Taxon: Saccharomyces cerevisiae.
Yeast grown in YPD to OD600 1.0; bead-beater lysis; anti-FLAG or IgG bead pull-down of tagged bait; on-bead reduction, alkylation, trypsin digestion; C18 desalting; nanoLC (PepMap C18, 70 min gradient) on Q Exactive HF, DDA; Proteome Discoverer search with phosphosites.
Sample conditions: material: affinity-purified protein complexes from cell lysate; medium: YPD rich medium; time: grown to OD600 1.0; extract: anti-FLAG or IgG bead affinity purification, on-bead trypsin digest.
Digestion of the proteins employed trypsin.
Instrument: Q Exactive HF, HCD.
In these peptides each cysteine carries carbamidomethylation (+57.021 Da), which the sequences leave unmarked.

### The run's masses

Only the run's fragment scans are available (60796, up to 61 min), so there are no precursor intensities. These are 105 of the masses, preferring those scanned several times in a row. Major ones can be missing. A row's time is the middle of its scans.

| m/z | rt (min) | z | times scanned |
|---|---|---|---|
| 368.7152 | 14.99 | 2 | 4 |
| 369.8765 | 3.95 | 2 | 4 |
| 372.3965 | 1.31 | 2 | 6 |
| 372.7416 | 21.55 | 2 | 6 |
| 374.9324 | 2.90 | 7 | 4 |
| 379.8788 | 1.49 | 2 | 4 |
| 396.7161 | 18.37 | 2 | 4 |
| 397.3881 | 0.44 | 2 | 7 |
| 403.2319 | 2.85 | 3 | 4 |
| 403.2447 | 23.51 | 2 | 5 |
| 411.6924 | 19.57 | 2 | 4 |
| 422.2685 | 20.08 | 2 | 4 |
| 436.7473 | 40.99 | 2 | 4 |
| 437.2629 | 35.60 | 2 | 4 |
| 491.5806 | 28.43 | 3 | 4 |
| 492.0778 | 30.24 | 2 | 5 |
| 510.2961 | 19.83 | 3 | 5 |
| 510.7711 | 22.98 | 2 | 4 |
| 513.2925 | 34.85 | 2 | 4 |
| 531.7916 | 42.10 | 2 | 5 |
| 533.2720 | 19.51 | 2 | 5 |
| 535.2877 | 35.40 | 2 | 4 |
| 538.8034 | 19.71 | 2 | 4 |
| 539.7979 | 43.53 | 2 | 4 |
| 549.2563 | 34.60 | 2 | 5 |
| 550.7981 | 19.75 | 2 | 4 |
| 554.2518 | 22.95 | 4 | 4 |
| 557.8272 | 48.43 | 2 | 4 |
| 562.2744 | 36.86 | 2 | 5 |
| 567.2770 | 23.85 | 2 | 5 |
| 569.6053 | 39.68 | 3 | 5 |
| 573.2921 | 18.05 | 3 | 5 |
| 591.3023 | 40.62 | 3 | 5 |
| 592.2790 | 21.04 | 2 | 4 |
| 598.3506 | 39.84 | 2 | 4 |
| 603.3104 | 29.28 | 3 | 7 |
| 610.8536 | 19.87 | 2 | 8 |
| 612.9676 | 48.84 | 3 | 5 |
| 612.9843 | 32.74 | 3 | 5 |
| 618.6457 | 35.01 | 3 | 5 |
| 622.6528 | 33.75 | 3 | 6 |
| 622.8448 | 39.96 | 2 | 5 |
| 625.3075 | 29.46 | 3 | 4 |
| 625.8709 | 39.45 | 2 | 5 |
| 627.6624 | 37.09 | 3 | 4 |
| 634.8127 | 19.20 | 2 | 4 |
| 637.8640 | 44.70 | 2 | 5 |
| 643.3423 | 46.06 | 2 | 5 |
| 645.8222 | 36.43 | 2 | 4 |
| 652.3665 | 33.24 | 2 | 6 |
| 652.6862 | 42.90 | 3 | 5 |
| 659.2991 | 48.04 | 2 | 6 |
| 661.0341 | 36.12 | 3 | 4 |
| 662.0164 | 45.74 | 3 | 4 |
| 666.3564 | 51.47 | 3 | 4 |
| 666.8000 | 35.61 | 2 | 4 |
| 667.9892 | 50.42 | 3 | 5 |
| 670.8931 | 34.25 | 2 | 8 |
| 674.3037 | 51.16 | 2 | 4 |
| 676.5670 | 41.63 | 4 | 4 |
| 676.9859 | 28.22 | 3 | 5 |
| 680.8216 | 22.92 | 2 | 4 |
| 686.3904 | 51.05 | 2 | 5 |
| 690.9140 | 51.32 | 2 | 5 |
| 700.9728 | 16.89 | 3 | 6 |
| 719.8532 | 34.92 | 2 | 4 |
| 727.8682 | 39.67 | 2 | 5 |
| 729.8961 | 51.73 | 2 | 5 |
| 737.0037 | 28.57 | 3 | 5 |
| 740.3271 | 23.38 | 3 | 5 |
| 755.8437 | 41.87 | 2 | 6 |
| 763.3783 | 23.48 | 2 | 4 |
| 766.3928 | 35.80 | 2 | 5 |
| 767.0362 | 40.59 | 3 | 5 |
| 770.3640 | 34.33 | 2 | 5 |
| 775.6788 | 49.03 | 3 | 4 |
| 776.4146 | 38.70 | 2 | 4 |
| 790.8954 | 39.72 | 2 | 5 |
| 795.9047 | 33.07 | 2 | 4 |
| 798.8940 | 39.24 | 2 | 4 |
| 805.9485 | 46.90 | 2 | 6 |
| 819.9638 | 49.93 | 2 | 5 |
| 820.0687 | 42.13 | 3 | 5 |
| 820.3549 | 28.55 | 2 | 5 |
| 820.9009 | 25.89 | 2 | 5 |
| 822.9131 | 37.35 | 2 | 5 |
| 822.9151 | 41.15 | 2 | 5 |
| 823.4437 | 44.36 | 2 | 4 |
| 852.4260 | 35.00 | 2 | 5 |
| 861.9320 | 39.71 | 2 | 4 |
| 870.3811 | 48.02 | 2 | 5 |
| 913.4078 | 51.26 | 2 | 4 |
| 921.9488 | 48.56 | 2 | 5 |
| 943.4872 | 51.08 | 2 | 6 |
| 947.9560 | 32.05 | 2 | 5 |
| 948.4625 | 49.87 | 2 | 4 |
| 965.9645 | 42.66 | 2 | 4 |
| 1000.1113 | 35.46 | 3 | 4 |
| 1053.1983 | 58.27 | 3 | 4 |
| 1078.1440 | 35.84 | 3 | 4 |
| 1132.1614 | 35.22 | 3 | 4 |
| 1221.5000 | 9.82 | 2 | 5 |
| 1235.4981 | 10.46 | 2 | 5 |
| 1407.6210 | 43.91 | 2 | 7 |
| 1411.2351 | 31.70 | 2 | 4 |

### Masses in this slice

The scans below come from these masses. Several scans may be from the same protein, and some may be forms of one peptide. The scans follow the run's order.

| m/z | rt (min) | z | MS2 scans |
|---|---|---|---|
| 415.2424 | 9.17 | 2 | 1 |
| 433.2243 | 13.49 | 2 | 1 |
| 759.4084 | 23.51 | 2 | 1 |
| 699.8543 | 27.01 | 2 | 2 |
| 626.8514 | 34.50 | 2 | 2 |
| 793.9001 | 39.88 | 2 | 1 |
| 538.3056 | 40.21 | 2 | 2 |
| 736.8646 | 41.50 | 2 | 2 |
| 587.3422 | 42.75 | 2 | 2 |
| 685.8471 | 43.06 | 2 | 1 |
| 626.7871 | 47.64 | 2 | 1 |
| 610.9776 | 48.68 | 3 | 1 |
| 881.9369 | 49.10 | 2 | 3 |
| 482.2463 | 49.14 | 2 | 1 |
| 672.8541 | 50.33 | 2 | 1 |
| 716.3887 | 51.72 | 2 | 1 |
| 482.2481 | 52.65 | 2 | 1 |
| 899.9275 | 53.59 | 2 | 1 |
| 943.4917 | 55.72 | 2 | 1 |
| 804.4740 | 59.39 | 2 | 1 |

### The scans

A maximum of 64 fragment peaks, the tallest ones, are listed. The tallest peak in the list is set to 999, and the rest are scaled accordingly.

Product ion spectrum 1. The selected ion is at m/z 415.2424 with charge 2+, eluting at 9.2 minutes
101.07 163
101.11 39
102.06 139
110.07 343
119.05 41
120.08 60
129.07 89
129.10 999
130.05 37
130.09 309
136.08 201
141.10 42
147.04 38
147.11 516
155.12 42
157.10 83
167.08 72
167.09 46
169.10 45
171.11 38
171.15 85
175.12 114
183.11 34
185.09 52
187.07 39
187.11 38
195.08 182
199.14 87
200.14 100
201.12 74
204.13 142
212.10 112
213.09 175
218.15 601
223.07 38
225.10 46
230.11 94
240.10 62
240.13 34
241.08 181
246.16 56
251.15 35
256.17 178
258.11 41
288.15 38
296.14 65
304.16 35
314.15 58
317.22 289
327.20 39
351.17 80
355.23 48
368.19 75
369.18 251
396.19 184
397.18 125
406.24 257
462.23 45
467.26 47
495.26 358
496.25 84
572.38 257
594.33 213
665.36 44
Matches:
1) QEGVVVAK, 0.95
Protein: Small ribosomal subunit protein eS10A (RPS10A, Q08745) (or a close relative)
Peak annotations:
101.07,a1
101.11,immonium K
102.06,immonium E
129.10,y1-H2O
130.09,y1-NH3
147.11,y1
157.10,int. GV
171.11,int. VA
171.15,int. VV-CO
187.07,int. EG
199.14,int. VV
200.14,y2-H2O
201.12,y2-NH3
218.15,y2
230.11,a2
240.10,b2-H2O
241.08,b2-NH3
256.17,int. GVV
258.11,b2
317.22,y3
355.23,int. GVVV
396.19,b4-H2O
397.18,b4-NH3
406.24,precursor-H2O^2+
495.26,b5-H2O
572.38,y6
594.33,b6-H2O
665.36,b7-H2O

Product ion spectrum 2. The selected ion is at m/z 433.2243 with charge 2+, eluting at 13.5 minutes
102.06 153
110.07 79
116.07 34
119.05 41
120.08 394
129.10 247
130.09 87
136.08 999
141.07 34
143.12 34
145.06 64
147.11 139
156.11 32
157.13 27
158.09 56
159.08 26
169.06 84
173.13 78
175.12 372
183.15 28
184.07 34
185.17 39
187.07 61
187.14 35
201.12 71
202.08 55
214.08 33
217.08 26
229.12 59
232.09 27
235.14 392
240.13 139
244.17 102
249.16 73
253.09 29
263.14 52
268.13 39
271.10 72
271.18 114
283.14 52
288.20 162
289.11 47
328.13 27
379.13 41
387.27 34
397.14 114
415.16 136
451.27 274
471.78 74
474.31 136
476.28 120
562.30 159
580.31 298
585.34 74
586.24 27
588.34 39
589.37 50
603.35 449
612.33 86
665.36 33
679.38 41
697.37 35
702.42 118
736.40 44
Matches:
1) EGVEYLR, 0.99
Protein: Small ribosomal subunit protein eS10A (RPS10A, Q08745) (or a close relative)
Peak annotations:
102.06,a1
136.08,immonium Y
158.09,y1-NH3
159.08,a2
169.06,b2-H2O
175.12,y1
187.07,b2
201.12,int. VE-CO
229.12,int. VE
268.13,b3-H2O
271.18,y2-NH3
288.20,y2
451.27,y3
562.30,y4-H2O
580.31,y4
679.38,y5
736.40,y6

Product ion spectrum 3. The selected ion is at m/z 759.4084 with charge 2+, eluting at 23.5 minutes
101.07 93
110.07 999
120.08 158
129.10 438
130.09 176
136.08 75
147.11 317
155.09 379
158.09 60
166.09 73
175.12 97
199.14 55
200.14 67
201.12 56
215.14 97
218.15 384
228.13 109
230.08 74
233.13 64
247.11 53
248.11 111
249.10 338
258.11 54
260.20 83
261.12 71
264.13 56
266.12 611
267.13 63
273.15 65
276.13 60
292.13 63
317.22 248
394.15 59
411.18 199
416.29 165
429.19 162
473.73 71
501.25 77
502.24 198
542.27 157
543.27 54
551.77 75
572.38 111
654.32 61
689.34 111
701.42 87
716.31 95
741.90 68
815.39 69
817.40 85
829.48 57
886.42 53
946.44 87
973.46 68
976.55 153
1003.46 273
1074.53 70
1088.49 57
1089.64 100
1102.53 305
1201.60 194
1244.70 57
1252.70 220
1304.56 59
Compared with scan 1, this peptide measures about 688.33 Da heavier. Shared peaks include scan 1's y1, y2, y3 and y6. Moved by the same mass: that scan's b2 to 946.44 (b7 here).
Matches:
1) HQYLFQEGVVVAK, 0.99
Protein: Small ribosomal subunit protein eS10A (RPS10A, Q08745) (or a close relative)
Peak annotations:
101.07,immonium Q
110.07,immonium H
120.08,immonium F
129.10,y1-H2O
130.09,y1-NH3
136.08,immonium Y
147.11,y1
199.14,int. VV
200.14,y2-H2O
201.12,y2-NH3
218.15,y2
248.11,b2-H2O
249.10,b2-NH3
258.11,int. QE
264.13,int. QY-CO
266.12,b2
276.13,int. FQ
292.13,int. QY
317.22,y3
411.18,b3-H2O
416.29,y4
429.19,b3
473.73,b7^2+
502.24,b8^2+
542.27,b4
551.77,b9^2+
572.38,y6
689.34,b5
701.42,y7
817.40,b6
829.48,y8
946.44,b7
976.55,y9
1003.46,b8
1074.53,a9
1089.64,y10
1102.53,b9
1201.60,b10
1252.70,y11

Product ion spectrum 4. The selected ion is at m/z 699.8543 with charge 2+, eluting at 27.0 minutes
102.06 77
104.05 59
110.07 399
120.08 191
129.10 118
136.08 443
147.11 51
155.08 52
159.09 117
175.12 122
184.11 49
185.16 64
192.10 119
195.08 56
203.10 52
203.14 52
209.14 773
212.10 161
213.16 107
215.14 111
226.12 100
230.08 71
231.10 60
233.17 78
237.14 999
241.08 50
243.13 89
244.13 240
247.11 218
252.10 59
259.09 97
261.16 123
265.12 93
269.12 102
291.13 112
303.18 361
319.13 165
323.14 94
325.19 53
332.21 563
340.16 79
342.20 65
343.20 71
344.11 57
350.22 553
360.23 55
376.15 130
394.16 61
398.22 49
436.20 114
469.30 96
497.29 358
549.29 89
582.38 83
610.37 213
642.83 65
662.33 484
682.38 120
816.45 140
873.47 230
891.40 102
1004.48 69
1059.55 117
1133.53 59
Matches:
1) NPGAWGPGIISSDK, 0.99
Protein: Lysine-specific permease (LYP1, P32487) (or a close relative)
Peak annotations:
129.10,y1-H2O
147.11,y1
159.09,immonium W
184.11,a2
195.08,b2-NH3
212.10,b2
244.13,y2-H2O
252.10,b3-NH3
269.12,b3
323.14,b4-NH3
340.16,b4
436.20,y4
549.29,y5
642.83,y13^2+
816.45,y8
873.47,y9
1059.55,y10

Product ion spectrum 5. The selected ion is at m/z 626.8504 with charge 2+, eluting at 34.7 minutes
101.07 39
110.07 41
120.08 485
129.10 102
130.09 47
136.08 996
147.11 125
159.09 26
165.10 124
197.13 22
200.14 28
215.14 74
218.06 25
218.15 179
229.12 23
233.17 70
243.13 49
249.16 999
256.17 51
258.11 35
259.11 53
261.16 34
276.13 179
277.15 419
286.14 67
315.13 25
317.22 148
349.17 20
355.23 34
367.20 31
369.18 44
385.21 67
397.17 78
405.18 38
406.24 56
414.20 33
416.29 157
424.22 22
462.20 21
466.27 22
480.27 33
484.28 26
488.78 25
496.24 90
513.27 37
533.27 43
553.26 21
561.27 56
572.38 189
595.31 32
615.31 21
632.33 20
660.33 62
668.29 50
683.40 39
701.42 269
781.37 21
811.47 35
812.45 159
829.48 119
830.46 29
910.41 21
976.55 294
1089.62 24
Against scan 3, this peptide measures about 265.12 Da lighter. Shared peaks include scan 3's y2, y3, y4, y6, y7, y8, y9 and y10. Shifted by that mass: scan 3's b4 to 277.15 (b2 here), b5 to 424.22 (b3 here).
Matches:
1) YLFQEGVVVAK, 0.99
Protein: Small ribosomal subunit protein eS10A (RPS10A, Q08745) (or a close relative)
Peak annotations:
101.07,immonium Q
120.08,immonium F
129.10,y1-H2O
130.09,y1-NH3
136.08,immonium Y
147.11,y1
200.14,y2-H2O
218.15,y2
233.17,int. LF-CO
249.16,a2
256.17,int. GVV
258.11,int. QE
261.16,int. LF
276.13,int. FQ
277.15,b2
286.14,int. EGV
315.13,int. QEG
317.22,y3
355.23,int. GVVV
385.21,int. EGVV
405.18,int. FQE
406.24,y8-H2O^2+
414.20,int. QEGV
416.29,y4
424.22,b3
462.20,int. FQEG
480.27,y9-NH3^2+
488.78,y9^2+
572.38,y6
701.42,y7
811.47,y8-H2O
812.45,y8-NH3
829.48,y8
976.55,y9
1089.62,y10

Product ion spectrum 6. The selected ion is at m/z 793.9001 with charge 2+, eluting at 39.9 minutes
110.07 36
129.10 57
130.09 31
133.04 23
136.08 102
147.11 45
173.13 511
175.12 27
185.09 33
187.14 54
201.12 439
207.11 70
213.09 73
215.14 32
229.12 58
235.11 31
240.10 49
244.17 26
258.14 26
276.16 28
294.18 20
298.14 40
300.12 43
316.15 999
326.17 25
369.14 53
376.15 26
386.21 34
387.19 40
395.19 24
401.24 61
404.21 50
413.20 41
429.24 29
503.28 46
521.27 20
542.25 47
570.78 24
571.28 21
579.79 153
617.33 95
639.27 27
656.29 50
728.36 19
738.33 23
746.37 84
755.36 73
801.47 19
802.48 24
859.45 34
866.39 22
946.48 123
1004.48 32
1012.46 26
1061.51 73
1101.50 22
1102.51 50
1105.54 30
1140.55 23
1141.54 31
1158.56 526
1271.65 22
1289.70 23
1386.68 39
Matches:
1) SIDLPDSLENVQEK, 0.99
Protein: GTP-binding protein RHO1 (RHO1, P06780)
Peak annotations:
129.10,y1-H2O
130.09,y1-NH3
147.11,y1
173.13,a2
185.09,int. PD-CO
201.12,b2
213.09,int. PD
229.12,int. ID
258.14,y2-H2O
276.16,y2
298.14,b3-H2O
300.12,int. PDS
316.15,b3
326.17,int. DLP
386.21,y3-H2O
401.24,a4
404.21,y3
413.20,int. LPDS
429.24,b4
503.28,y4
542.25,int. PDSLE
570.78,y10-H2O^2+
571.28,y10-NH3^2+
579.79,y10^2+
617.33,y5
656.29,int. PDSLEN
746.37,y6
859.45,y7
946.48,y8
1061.51,y9
1140.55,y10-H2O
1141.54,y10-NH3
1158.56,y10
1271.65,y11
1386.68,y12

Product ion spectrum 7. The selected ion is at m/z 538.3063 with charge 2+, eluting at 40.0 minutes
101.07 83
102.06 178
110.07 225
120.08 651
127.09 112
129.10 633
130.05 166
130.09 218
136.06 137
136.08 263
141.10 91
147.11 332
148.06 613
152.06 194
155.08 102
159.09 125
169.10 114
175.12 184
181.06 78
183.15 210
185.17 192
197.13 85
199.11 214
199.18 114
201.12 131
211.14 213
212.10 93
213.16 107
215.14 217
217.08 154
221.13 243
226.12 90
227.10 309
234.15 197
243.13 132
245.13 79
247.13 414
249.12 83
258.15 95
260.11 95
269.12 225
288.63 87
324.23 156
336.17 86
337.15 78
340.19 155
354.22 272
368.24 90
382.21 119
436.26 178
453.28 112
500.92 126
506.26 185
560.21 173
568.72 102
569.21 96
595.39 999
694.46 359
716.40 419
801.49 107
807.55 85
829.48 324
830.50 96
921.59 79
Matches:
1) TLAYGIPIVE, 0.98
Protein: ATP-dependent RNA helicase MAK5 (MAK5, P38112)
Peak annotations:
102.06,immonium E
130.05,y1-H2O
136.08,immonium Y
148.06,y1
197.13,b2-H2O
215.14,b2
247.13,y2
324.23,int. IPI
506.26,b5
716.40,b7
801.49,a8
829.48,b8

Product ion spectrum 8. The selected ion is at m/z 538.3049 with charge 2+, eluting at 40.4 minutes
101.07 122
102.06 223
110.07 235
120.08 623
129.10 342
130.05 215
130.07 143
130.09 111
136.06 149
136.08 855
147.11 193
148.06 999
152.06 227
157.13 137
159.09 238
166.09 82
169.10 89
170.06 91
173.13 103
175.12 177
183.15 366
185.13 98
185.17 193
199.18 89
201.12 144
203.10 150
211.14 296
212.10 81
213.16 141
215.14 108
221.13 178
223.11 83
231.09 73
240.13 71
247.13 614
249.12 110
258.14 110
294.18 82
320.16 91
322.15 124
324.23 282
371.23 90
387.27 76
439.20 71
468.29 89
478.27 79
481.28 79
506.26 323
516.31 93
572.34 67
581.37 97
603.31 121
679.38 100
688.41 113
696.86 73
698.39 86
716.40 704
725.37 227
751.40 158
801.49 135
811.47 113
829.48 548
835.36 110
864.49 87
The same precursor as scan 7 and at about the same time. Recurring here: that scan's b2, b5, b7, b8, y1 and y2.
Matches:
1) TLAYGIPIVE, 0.80
2) TLAYGPIIVE, 0.20
The peaks leave doubt about the order of one residue pair.
Protein: ATP-dependent RNA helicase MAK5 (MAK5, P38112), if the peptide is right
Peak annotations, assuming the first:
102.06,immonium E
130.05,y1-H2O
136.08,immonium Y
148.06,y1
215.14,b2
247.13,y2
324.23,int. IPI
506.26,b5
688.41,a7
698.39,b7-H2O
716.40,b7
801.49,a8
811.47,b8-H2O
829.48,b8

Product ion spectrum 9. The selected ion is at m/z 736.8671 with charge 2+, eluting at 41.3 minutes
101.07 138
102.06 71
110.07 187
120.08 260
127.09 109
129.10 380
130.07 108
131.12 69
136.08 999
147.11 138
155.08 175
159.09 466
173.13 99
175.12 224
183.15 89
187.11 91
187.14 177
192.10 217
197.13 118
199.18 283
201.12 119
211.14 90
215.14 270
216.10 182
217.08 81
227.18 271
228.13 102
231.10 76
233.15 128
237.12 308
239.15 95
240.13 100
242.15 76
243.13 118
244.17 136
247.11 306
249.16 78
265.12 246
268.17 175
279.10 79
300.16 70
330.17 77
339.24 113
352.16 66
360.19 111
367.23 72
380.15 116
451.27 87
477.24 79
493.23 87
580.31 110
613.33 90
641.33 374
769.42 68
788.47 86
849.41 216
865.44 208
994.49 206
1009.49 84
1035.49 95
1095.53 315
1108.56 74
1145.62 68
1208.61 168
Relative to scan 2, the neutral mass is about 607.29 Da heavier. Recurring here: that scan's y1, y3 and y4.
Matches:
1) YTLTEEGVEYLR, 0.99
Protein: Small ribosomal subunit protein eS10A (RPS10A, Q08745) (or a close relative)
Peak annotations:
102.06,immonium E
136.08,immonium Y
175.12,y1
237.12,a2
247.11,b2-H2O
265.12,b2
360.19,b3-H2O
451.27,y3
580.31,y4
865.44,y7
994.49,y8
1095.53,y9
1208.61,y10

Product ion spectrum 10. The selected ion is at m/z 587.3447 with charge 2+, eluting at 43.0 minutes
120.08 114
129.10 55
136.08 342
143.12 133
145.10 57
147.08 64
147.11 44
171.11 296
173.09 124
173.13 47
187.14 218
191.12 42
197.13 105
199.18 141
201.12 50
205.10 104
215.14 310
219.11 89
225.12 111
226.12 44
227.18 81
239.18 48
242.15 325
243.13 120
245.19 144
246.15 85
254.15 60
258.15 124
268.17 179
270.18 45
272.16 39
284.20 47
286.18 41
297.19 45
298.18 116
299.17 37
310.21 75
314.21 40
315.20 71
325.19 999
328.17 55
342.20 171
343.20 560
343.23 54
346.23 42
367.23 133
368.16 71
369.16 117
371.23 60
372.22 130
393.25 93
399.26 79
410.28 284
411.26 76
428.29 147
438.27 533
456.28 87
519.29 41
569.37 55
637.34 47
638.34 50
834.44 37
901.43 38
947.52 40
Matches:
1) IILSEVFPQK, 0.90
Protein: 2-(3-amino-3-carboxypropyl)histidine synthase subunit 1 (DPH1, P40487)
Peak annotations:
120.08,immonium F
129.10,y1-H2O
147.11,y1
199.18,a2
227.18,b2
258.15,y2-NH3
372.22,y3
519.29,y4
834.44,y7
947.52,y8

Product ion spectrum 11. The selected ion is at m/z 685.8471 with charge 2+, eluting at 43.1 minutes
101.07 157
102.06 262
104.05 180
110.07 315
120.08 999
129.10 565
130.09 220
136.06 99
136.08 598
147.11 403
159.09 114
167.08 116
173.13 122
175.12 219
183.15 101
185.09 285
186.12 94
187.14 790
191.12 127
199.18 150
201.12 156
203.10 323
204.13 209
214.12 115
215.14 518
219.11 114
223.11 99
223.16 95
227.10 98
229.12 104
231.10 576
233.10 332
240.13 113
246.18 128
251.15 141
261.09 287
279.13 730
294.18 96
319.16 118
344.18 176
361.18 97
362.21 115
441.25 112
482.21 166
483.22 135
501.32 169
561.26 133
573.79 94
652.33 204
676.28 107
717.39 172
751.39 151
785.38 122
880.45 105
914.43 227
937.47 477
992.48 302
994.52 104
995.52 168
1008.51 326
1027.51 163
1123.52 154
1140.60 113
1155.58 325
Matches:
1) TELIESEQFFK, 0.99
Protein: Low-affinity phosphate transporter PHO90 (PHO90, P39535)
Peak annotations:
101.07,immonium Q
102.06,immonium E
120.08,immonium F
129.10,y1-H2O
130.09,y1-NH3
147.11,y1
203.10,a2
231.10,b2
294.18,y2
344.18,b3
441.25,y3
785.38,y6
914.43,y7
1027.51,y8
1140.60,y9

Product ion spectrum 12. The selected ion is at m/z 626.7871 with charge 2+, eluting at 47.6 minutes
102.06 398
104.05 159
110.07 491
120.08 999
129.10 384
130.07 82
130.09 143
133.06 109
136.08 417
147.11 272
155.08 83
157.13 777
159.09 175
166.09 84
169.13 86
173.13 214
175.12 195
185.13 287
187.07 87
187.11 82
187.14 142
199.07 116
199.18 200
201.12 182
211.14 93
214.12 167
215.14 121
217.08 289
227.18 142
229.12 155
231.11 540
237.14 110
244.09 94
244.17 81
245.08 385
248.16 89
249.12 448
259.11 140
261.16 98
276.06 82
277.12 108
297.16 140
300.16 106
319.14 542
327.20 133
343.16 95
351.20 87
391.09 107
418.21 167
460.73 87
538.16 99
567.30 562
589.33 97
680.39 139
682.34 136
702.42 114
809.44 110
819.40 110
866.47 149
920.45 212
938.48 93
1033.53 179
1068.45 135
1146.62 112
Matches:
1) ALDCDFIVHY, 0.40
Protein: 2-(3-amino-3-carboxypropyl)histidine synthase subunit 1 (DPH1, P40487), if the peptide is right
Peak annotations:
110.07,immonium H
120.08,immonium F
136.08,immonium Y
157.13,a2
185.13,b2
300.16,b3
319.14,y2
391.09,int. DCD
418.21,y3
538.16,int. DCDF
1068.45,y8

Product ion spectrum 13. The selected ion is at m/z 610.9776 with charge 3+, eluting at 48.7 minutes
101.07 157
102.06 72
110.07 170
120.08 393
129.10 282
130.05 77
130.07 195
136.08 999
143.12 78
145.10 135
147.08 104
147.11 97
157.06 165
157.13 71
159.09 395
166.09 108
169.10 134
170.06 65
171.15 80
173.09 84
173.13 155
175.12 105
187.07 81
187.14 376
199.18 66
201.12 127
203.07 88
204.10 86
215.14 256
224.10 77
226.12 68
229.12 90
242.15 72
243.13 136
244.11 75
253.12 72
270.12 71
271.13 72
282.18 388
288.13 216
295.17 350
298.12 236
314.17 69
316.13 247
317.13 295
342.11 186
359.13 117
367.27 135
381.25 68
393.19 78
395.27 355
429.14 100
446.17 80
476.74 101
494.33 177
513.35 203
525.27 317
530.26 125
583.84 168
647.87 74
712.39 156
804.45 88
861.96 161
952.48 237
Matches:
1) DKDLLQFAEQIHSMR, 0.60
Protein: IML2-like protein YKR018C (YKR018C, P36114) (or a close relative), if the peptide is right
Peak annotations:
101.07,immonium Q
102.06,immonium E
110.07,immonium H
120.08,immonium F
175.12,y1
226.12,b2-H2O
393.19,y3
530.26,y4

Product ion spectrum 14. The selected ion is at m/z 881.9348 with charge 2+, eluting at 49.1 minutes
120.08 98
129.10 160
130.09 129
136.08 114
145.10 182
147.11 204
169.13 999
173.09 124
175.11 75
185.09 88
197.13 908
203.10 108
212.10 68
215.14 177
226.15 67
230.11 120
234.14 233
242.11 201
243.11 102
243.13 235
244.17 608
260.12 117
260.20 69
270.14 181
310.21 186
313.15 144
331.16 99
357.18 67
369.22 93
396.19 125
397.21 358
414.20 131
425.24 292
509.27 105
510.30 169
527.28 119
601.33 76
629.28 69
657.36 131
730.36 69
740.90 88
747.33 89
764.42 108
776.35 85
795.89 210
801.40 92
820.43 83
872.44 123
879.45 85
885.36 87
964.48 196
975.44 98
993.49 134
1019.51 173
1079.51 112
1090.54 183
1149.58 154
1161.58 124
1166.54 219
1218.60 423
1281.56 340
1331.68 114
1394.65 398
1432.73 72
Matches:
1) TAPVLDSDGSYFIYSK, 0.90
Peak annotations:
120.08,immonium F
129.10,y1-H2O
130.09,y1-NH3
136.08,immonium Y
145.10,a2
147.11,y1
173.09,b2
234.14,y2
270.14,b3
310.21,int. PVL
369.22,b4
397.21,y3
425.24,int. PVLD
510.30,y4
657.36,y5
795.89,y14^2+
820.43,y6
964.48,y8
1079.51,y9
1166.54,y10
1281.56,y11
1394.65,y12

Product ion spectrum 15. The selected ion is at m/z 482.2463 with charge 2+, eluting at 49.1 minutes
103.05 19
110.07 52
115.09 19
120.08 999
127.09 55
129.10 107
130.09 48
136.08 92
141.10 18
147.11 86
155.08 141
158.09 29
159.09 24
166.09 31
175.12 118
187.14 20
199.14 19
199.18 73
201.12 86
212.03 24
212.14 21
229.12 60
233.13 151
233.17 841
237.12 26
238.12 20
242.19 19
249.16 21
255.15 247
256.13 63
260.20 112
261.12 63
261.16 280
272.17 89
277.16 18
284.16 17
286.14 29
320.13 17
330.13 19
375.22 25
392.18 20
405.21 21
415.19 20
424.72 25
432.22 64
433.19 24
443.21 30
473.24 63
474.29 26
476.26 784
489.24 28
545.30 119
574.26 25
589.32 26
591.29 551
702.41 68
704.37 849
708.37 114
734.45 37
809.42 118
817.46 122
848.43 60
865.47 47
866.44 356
Matches:
1) PGTYIQER, 0.99
Protein: Small ribosomal subunit protein eS10A (RPS10A, Q08745) (or a close relative)
Peak annotations:
127.09,a2
136.08,immonium Y
155.08,b2
158.09,y1-NH3
175.12,y1
238.12,b3-H2O
256.13,b3
405.21,y6^2+
415.19,y3-NH3
424.72,y7-H2O^2+
432.22,y3
473.24,precursor-H2O^2+
545.30,y4
708.37,y5
809.42,y6
848.43,y7-H2O
866.44,y7

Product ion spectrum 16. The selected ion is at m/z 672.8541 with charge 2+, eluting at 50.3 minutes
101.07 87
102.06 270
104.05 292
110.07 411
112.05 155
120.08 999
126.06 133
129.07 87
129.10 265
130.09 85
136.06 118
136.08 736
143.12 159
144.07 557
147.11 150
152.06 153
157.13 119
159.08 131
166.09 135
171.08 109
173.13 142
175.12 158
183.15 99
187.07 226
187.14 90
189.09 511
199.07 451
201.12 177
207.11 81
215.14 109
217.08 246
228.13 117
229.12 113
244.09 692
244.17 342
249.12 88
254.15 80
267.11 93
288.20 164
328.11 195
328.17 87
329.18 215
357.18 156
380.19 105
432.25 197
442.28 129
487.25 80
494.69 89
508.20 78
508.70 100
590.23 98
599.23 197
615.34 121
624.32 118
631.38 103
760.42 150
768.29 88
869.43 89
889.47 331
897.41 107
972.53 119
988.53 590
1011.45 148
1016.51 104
Matches:
1) DAGIVEETIELR, 0.99
Protein: Low-affinity phosphate transporter PHO90 (PHO90, P39535)
Peak annotations:
102.06,immonium E
159.08,a2
175.12,y1
187.07,b2
244.09,b3
288.20,y2
329.18,a4
357.18,b4
615.34,y11^2+
631.38,y5
760.42,y6
889.47,y7
988.53,y8

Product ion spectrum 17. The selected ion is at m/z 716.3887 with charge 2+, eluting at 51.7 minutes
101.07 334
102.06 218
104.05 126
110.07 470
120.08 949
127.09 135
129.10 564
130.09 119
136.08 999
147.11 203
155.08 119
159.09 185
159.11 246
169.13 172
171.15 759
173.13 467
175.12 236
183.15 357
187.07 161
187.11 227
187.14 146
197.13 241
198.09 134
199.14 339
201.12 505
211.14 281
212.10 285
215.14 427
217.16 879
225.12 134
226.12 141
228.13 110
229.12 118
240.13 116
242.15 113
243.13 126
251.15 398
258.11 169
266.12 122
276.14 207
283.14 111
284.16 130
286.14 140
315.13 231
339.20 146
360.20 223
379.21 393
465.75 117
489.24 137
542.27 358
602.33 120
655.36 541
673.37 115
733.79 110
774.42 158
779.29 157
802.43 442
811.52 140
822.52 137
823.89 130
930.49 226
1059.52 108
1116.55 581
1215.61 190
Matches:
1) IHQYLFQEGVVV, 0.90
Protein: Small ribosomal subunit protein eS10A (RPS10A, Q08745) (or a close relative)
Peak annotations:
101.07,immonium Q
102.06,immonium E
110.07,immonium H
120.08,immonium F
136.08,immonium Y
199.14,y2-H2O
217.16,y2
251.15,b2
286.14,int. EGV
315.13,int. QEG
379.21,b3
465.75,b7^2+
542.27,b4
655.36,b5
802.43,b6
930.49,b7
1059.52,b8
1116.55,b9
1215.61,b10

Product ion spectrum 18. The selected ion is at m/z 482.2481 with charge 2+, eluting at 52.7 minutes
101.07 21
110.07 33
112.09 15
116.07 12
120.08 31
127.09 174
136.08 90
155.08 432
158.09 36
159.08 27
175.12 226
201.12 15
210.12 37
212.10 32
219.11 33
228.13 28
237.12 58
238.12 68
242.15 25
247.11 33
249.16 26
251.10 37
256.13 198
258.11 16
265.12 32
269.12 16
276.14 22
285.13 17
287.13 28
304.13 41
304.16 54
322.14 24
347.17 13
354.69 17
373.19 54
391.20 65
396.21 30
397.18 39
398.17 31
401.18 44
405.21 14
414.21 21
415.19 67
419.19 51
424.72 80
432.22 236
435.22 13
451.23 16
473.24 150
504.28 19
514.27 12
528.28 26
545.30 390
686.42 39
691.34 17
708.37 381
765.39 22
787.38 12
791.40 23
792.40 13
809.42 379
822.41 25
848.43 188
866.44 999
The same precursor as scan 15, but 4 min later. Shared peaks include that scan's b3, y1, y3, y4, y5, y6, y6^2+ and y7.
Matches:
1) PGTYIQER, 0.99
Protein: Small ribosomal subunit protein eS10A (RPS10A, Q08745) (or a close relative)
Peak annotations:
101.07,immonium Q
112.09,immonium R-NH3
127.09,a2
136.08,immonium Y
155.08,b2
158.09,y1-NH3
159.08,int. GT
175.12,y1
228.13,a3
237.12,int. TY-CO
238.12,b3-H2O
242.15,int. IQ
247.11,int. TY-H2O
256.13,b3
258.11,int. QE
265.12,int. TY
287.13,y2-NH3
304.13,int. GTY-H2O
304.16,y2
322.14,int. GTY
354.69,y5^2+
391.20,a4
396.21,y6-H2O^2+
401.18,b4-H2O
405.21,y6^2+
414.21,y3-H2O
415.19,y3-NH3
419.19,b4
424.72,y7-H2O^2+
432.22,y3
435.22,int. GTYI
473.24,precursor-H2O^2+
514.27,b5-H2O
528.28,y4-NH3
545.30,y4
691.34,y5-NH3
708.37,y5
791.40,y6-H2O
792.40,y6-NH3
809.42,y6
848.43,y7-H2O
866.44,y7

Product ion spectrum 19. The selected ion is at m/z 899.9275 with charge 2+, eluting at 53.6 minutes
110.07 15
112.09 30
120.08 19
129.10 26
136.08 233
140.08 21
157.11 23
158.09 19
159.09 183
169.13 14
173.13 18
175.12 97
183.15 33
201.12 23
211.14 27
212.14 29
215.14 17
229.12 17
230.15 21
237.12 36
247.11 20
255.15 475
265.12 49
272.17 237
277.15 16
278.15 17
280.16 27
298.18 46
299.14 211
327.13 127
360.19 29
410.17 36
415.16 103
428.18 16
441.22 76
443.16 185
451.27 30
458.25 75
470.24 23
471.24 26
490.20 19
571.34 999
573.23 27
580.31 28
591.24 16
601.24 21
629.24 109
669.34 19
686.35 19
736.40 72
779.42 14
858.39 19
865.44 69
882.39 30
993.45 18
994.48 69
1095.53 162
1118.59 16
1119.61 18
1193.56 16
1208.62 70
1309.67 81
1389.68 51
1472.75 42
Against scan 9, this peptide measures about 326.12 Da heavier. The peaks in common include that scan's y1, y3, y4, y7, y8, y9 and y10. Shifted by that mass: that scan's b2 to 591.24 (b4 here).
Matches:
1) YYYTLTEEGVEYLR, 0.99
Protein: Small ribosomal subunit protein eS10A (RPS10A, Q08745) (or a close relative)
Peak annotations:
112.09,immonium R-NH3
136.08,immonium Y
157.11,y1-H2O
158.09,y1-NH3
175.12,y1
299.14,a2
327.13,b2
410.17,int. YYT-H2O
428.18,int. YYT
451.27,y3
490.20,b3
573.23,b4-H2O
580.31,y4
591.24,b4
736.40,y6
865.44,y7
994.48,y8
1095.53,y9
1208.62,y10
1309.67,y11

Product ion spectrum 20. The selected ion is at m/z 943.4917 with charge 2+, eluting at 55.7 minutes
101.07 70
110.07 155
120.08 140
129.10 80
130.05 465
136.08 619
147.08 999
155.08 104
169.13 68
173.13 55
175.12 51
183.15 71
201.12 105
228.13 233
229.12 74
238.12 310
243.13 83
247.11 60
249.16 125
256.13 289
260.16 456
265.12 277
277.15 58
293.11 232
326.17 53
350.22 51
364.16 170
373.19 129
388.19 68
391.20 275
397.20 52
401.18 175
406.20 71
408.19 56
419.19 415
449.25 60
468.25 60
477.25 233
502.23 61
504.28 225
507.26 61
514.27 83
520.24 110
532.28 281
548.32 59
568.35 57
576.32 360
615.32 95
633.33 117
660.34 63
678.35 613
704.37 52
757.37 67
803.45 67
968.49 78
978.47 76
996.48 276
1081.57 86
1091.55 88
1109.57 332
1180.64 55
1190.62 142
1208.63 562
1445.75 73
Matches:
1) EYLNLPEHIVPGTYIQ, 0.99
Protein: Small ribosomal subunit protein eS10A (RPS10A, Q08745) (or a close relative)
Peak annotations:
101.07,immonium Q
110.07,immonium H
130.05,y1-NH3
136.08,immonium Y
147.08,y1
155.08,int. PG
228.13,int. LN
238.12,int. PGT-H2O
243.13,y2-NH3
249.16,int. YL-CO
256.13,int. PGT
260.16,y2
265.12,a2
277.15,int. YL
293.11,b2
350.22,int. HIV
364.16,int. PEH
388.19,b3-H2O
391.20,int. YLN
406.20,b3
419.19,int. PGTY
477.25,int. LPEH
502.23,b4-H2O
504.28,int. YLNL
520.24,b4
532.28,int. PGTYI
576.32,int. PEHIV
615.32,b5-H2O
633.33,b5
660.34,y6-H2O
678.35,y6
968.49,a8
978.47,b8-H2O
996.48,b8
1081.57,a9
1091.55,b9-H2O
1109.57,b9
1180.64,a10
1190.62,b10-H2O
1208.63,b10
1445.75,b13-H2O

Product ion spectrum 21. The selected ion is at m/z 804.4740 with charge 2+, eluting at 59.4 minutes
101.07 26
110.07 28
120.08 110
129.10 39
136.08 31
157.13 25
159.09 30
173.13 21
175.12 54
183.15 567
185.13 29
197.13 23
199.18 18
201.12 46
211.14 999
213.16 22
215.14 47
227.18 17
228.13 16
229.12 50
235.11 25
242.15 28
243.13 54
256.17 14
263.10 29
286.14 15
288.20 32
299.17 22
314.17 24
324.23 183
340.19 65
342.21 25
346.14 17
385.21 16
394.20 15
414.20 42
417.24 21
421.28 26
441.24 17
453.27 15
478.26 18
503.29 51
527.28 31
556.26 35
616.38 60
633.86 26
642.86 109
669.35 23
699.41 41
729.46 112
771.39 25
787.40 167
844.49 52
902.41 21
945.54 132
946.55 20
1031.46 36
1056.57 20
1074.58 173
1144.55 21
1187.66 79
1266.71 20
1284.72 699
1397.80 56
Matches:
1) PLLPIETDILSQLR, 0.99
Protein: ATP-dependent RNA helicase MAK5 (MAK5, P38112)
Peak annotations:
101.07,immonium Q
173.13,int. LS-CO
175.12,y1
183.15,a2
199.18,int. LL-CO
201.12,int. LS
211.14,b2
215.14,int. IE-CO
227.18,int. LL
229.12,int. DI
242.15,int. QL
243.13,int. IE
288.20,y2
324.23,b3
340.19,int. PIE
342.21,int. DIL
421.28,b4
453.27,int. LPIE
503.29,y4
556.26,int. PIETD
616.38,y5
633.86,y11-H2O^2+
642.86,y11^2+
669.35,int. PIETDI
699.41,y12^2+
729.46,y6
844.49,y7
945.54,y8
1056.57,y9-H2O
1074.58,y9
1187.66,y10
1266.71,y11-H2O
1284.72,y11
1397.80,y12

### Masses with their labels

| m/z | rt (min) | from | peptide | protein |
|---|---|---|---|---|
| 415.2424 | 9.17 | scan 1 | QEGVVVAK | RPS10A (or a close relative) |
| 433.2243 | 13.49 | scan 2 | EGVEYLR | RPS10A (or a close relative) |
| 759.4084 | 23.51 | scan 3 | HQYLFQEGVVVAK | RPS10A (or a close relative) |
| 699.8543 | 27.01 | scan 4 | NPGAWGPGIISSDK | LYP1 (or a close relative) |
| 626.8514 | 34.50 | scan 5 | YLFQEGVVVAK | RPS10A (or a close relative) |
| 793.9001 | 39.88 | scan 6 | SIDLPDSLENVQEK | RHO1 |
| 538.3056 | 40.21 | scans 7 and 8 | TLAYGIPIVE | MAK5 |
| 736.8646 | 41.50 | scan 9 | YTLTEEGVEYLR | RPS10A (or a close relative) |
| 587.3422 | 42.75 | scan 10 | IILSEVFPQK | DPH1 |
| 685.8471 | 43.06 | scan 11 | TELIESEQFFK | PHO90 |
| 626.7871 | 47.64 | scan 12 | ALDCDFIVHY (only a guess) | DPH1, if the peptide is right |
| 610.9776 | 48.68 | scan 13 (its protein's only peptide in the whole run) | DKDLLQFAEQIHSMR (uncertain) | YKR018C (or a close relative), if the peptide is right (rests on one peptide) |
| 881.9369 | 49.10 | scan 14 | TAPVLDSDGSYFIYSK | - |
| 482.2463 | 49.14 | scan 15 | PGTYIQER | RPS10A (or a close relative) |
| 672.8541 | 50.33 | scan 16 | DAGIVEETIELR | PHO90 |
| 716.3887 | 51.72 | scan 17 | IHQYLFQEGVVV | RPS10A (or a close relative) |
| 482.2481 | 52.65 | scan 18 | PGTYIQER | RPS10A (or a close relative) |
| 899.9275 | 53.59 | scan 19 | YYYTLTEEGVEYLR | RPS10A (or a close relative) |
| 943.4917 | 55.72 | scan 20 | EYLNLPEHIVPGTYIQ | RPS10A (or a close relative) |
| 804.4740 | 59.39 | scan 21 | PLLPIETDILSQLR | MAK5 |

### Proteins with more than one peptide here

- Scans 1, 2, 3, 5, 9, 15, 17, 18, 19 and 20: 9 peptides of Small ribosomal subunit protein eS10A (RPS10A, Q08745). These scans cover residues 11-24 and 64-95 of its 105 residues. Each could also come from a close relative.
- Scans 7 and 21: 2 peptides of ATP-dependent RNA helicase MAK5 (MAK5, P38112). These scans cover residues 222-231 and 626-639 of its 773 residues. Scan 8 may belong here too.
- Scans 11 and 16: 2 peptides of Low-affinity phosphate transporter PHO90 (PHO90, P39535). These scans cover residues 78-89 and 284-294 of its 881 residues.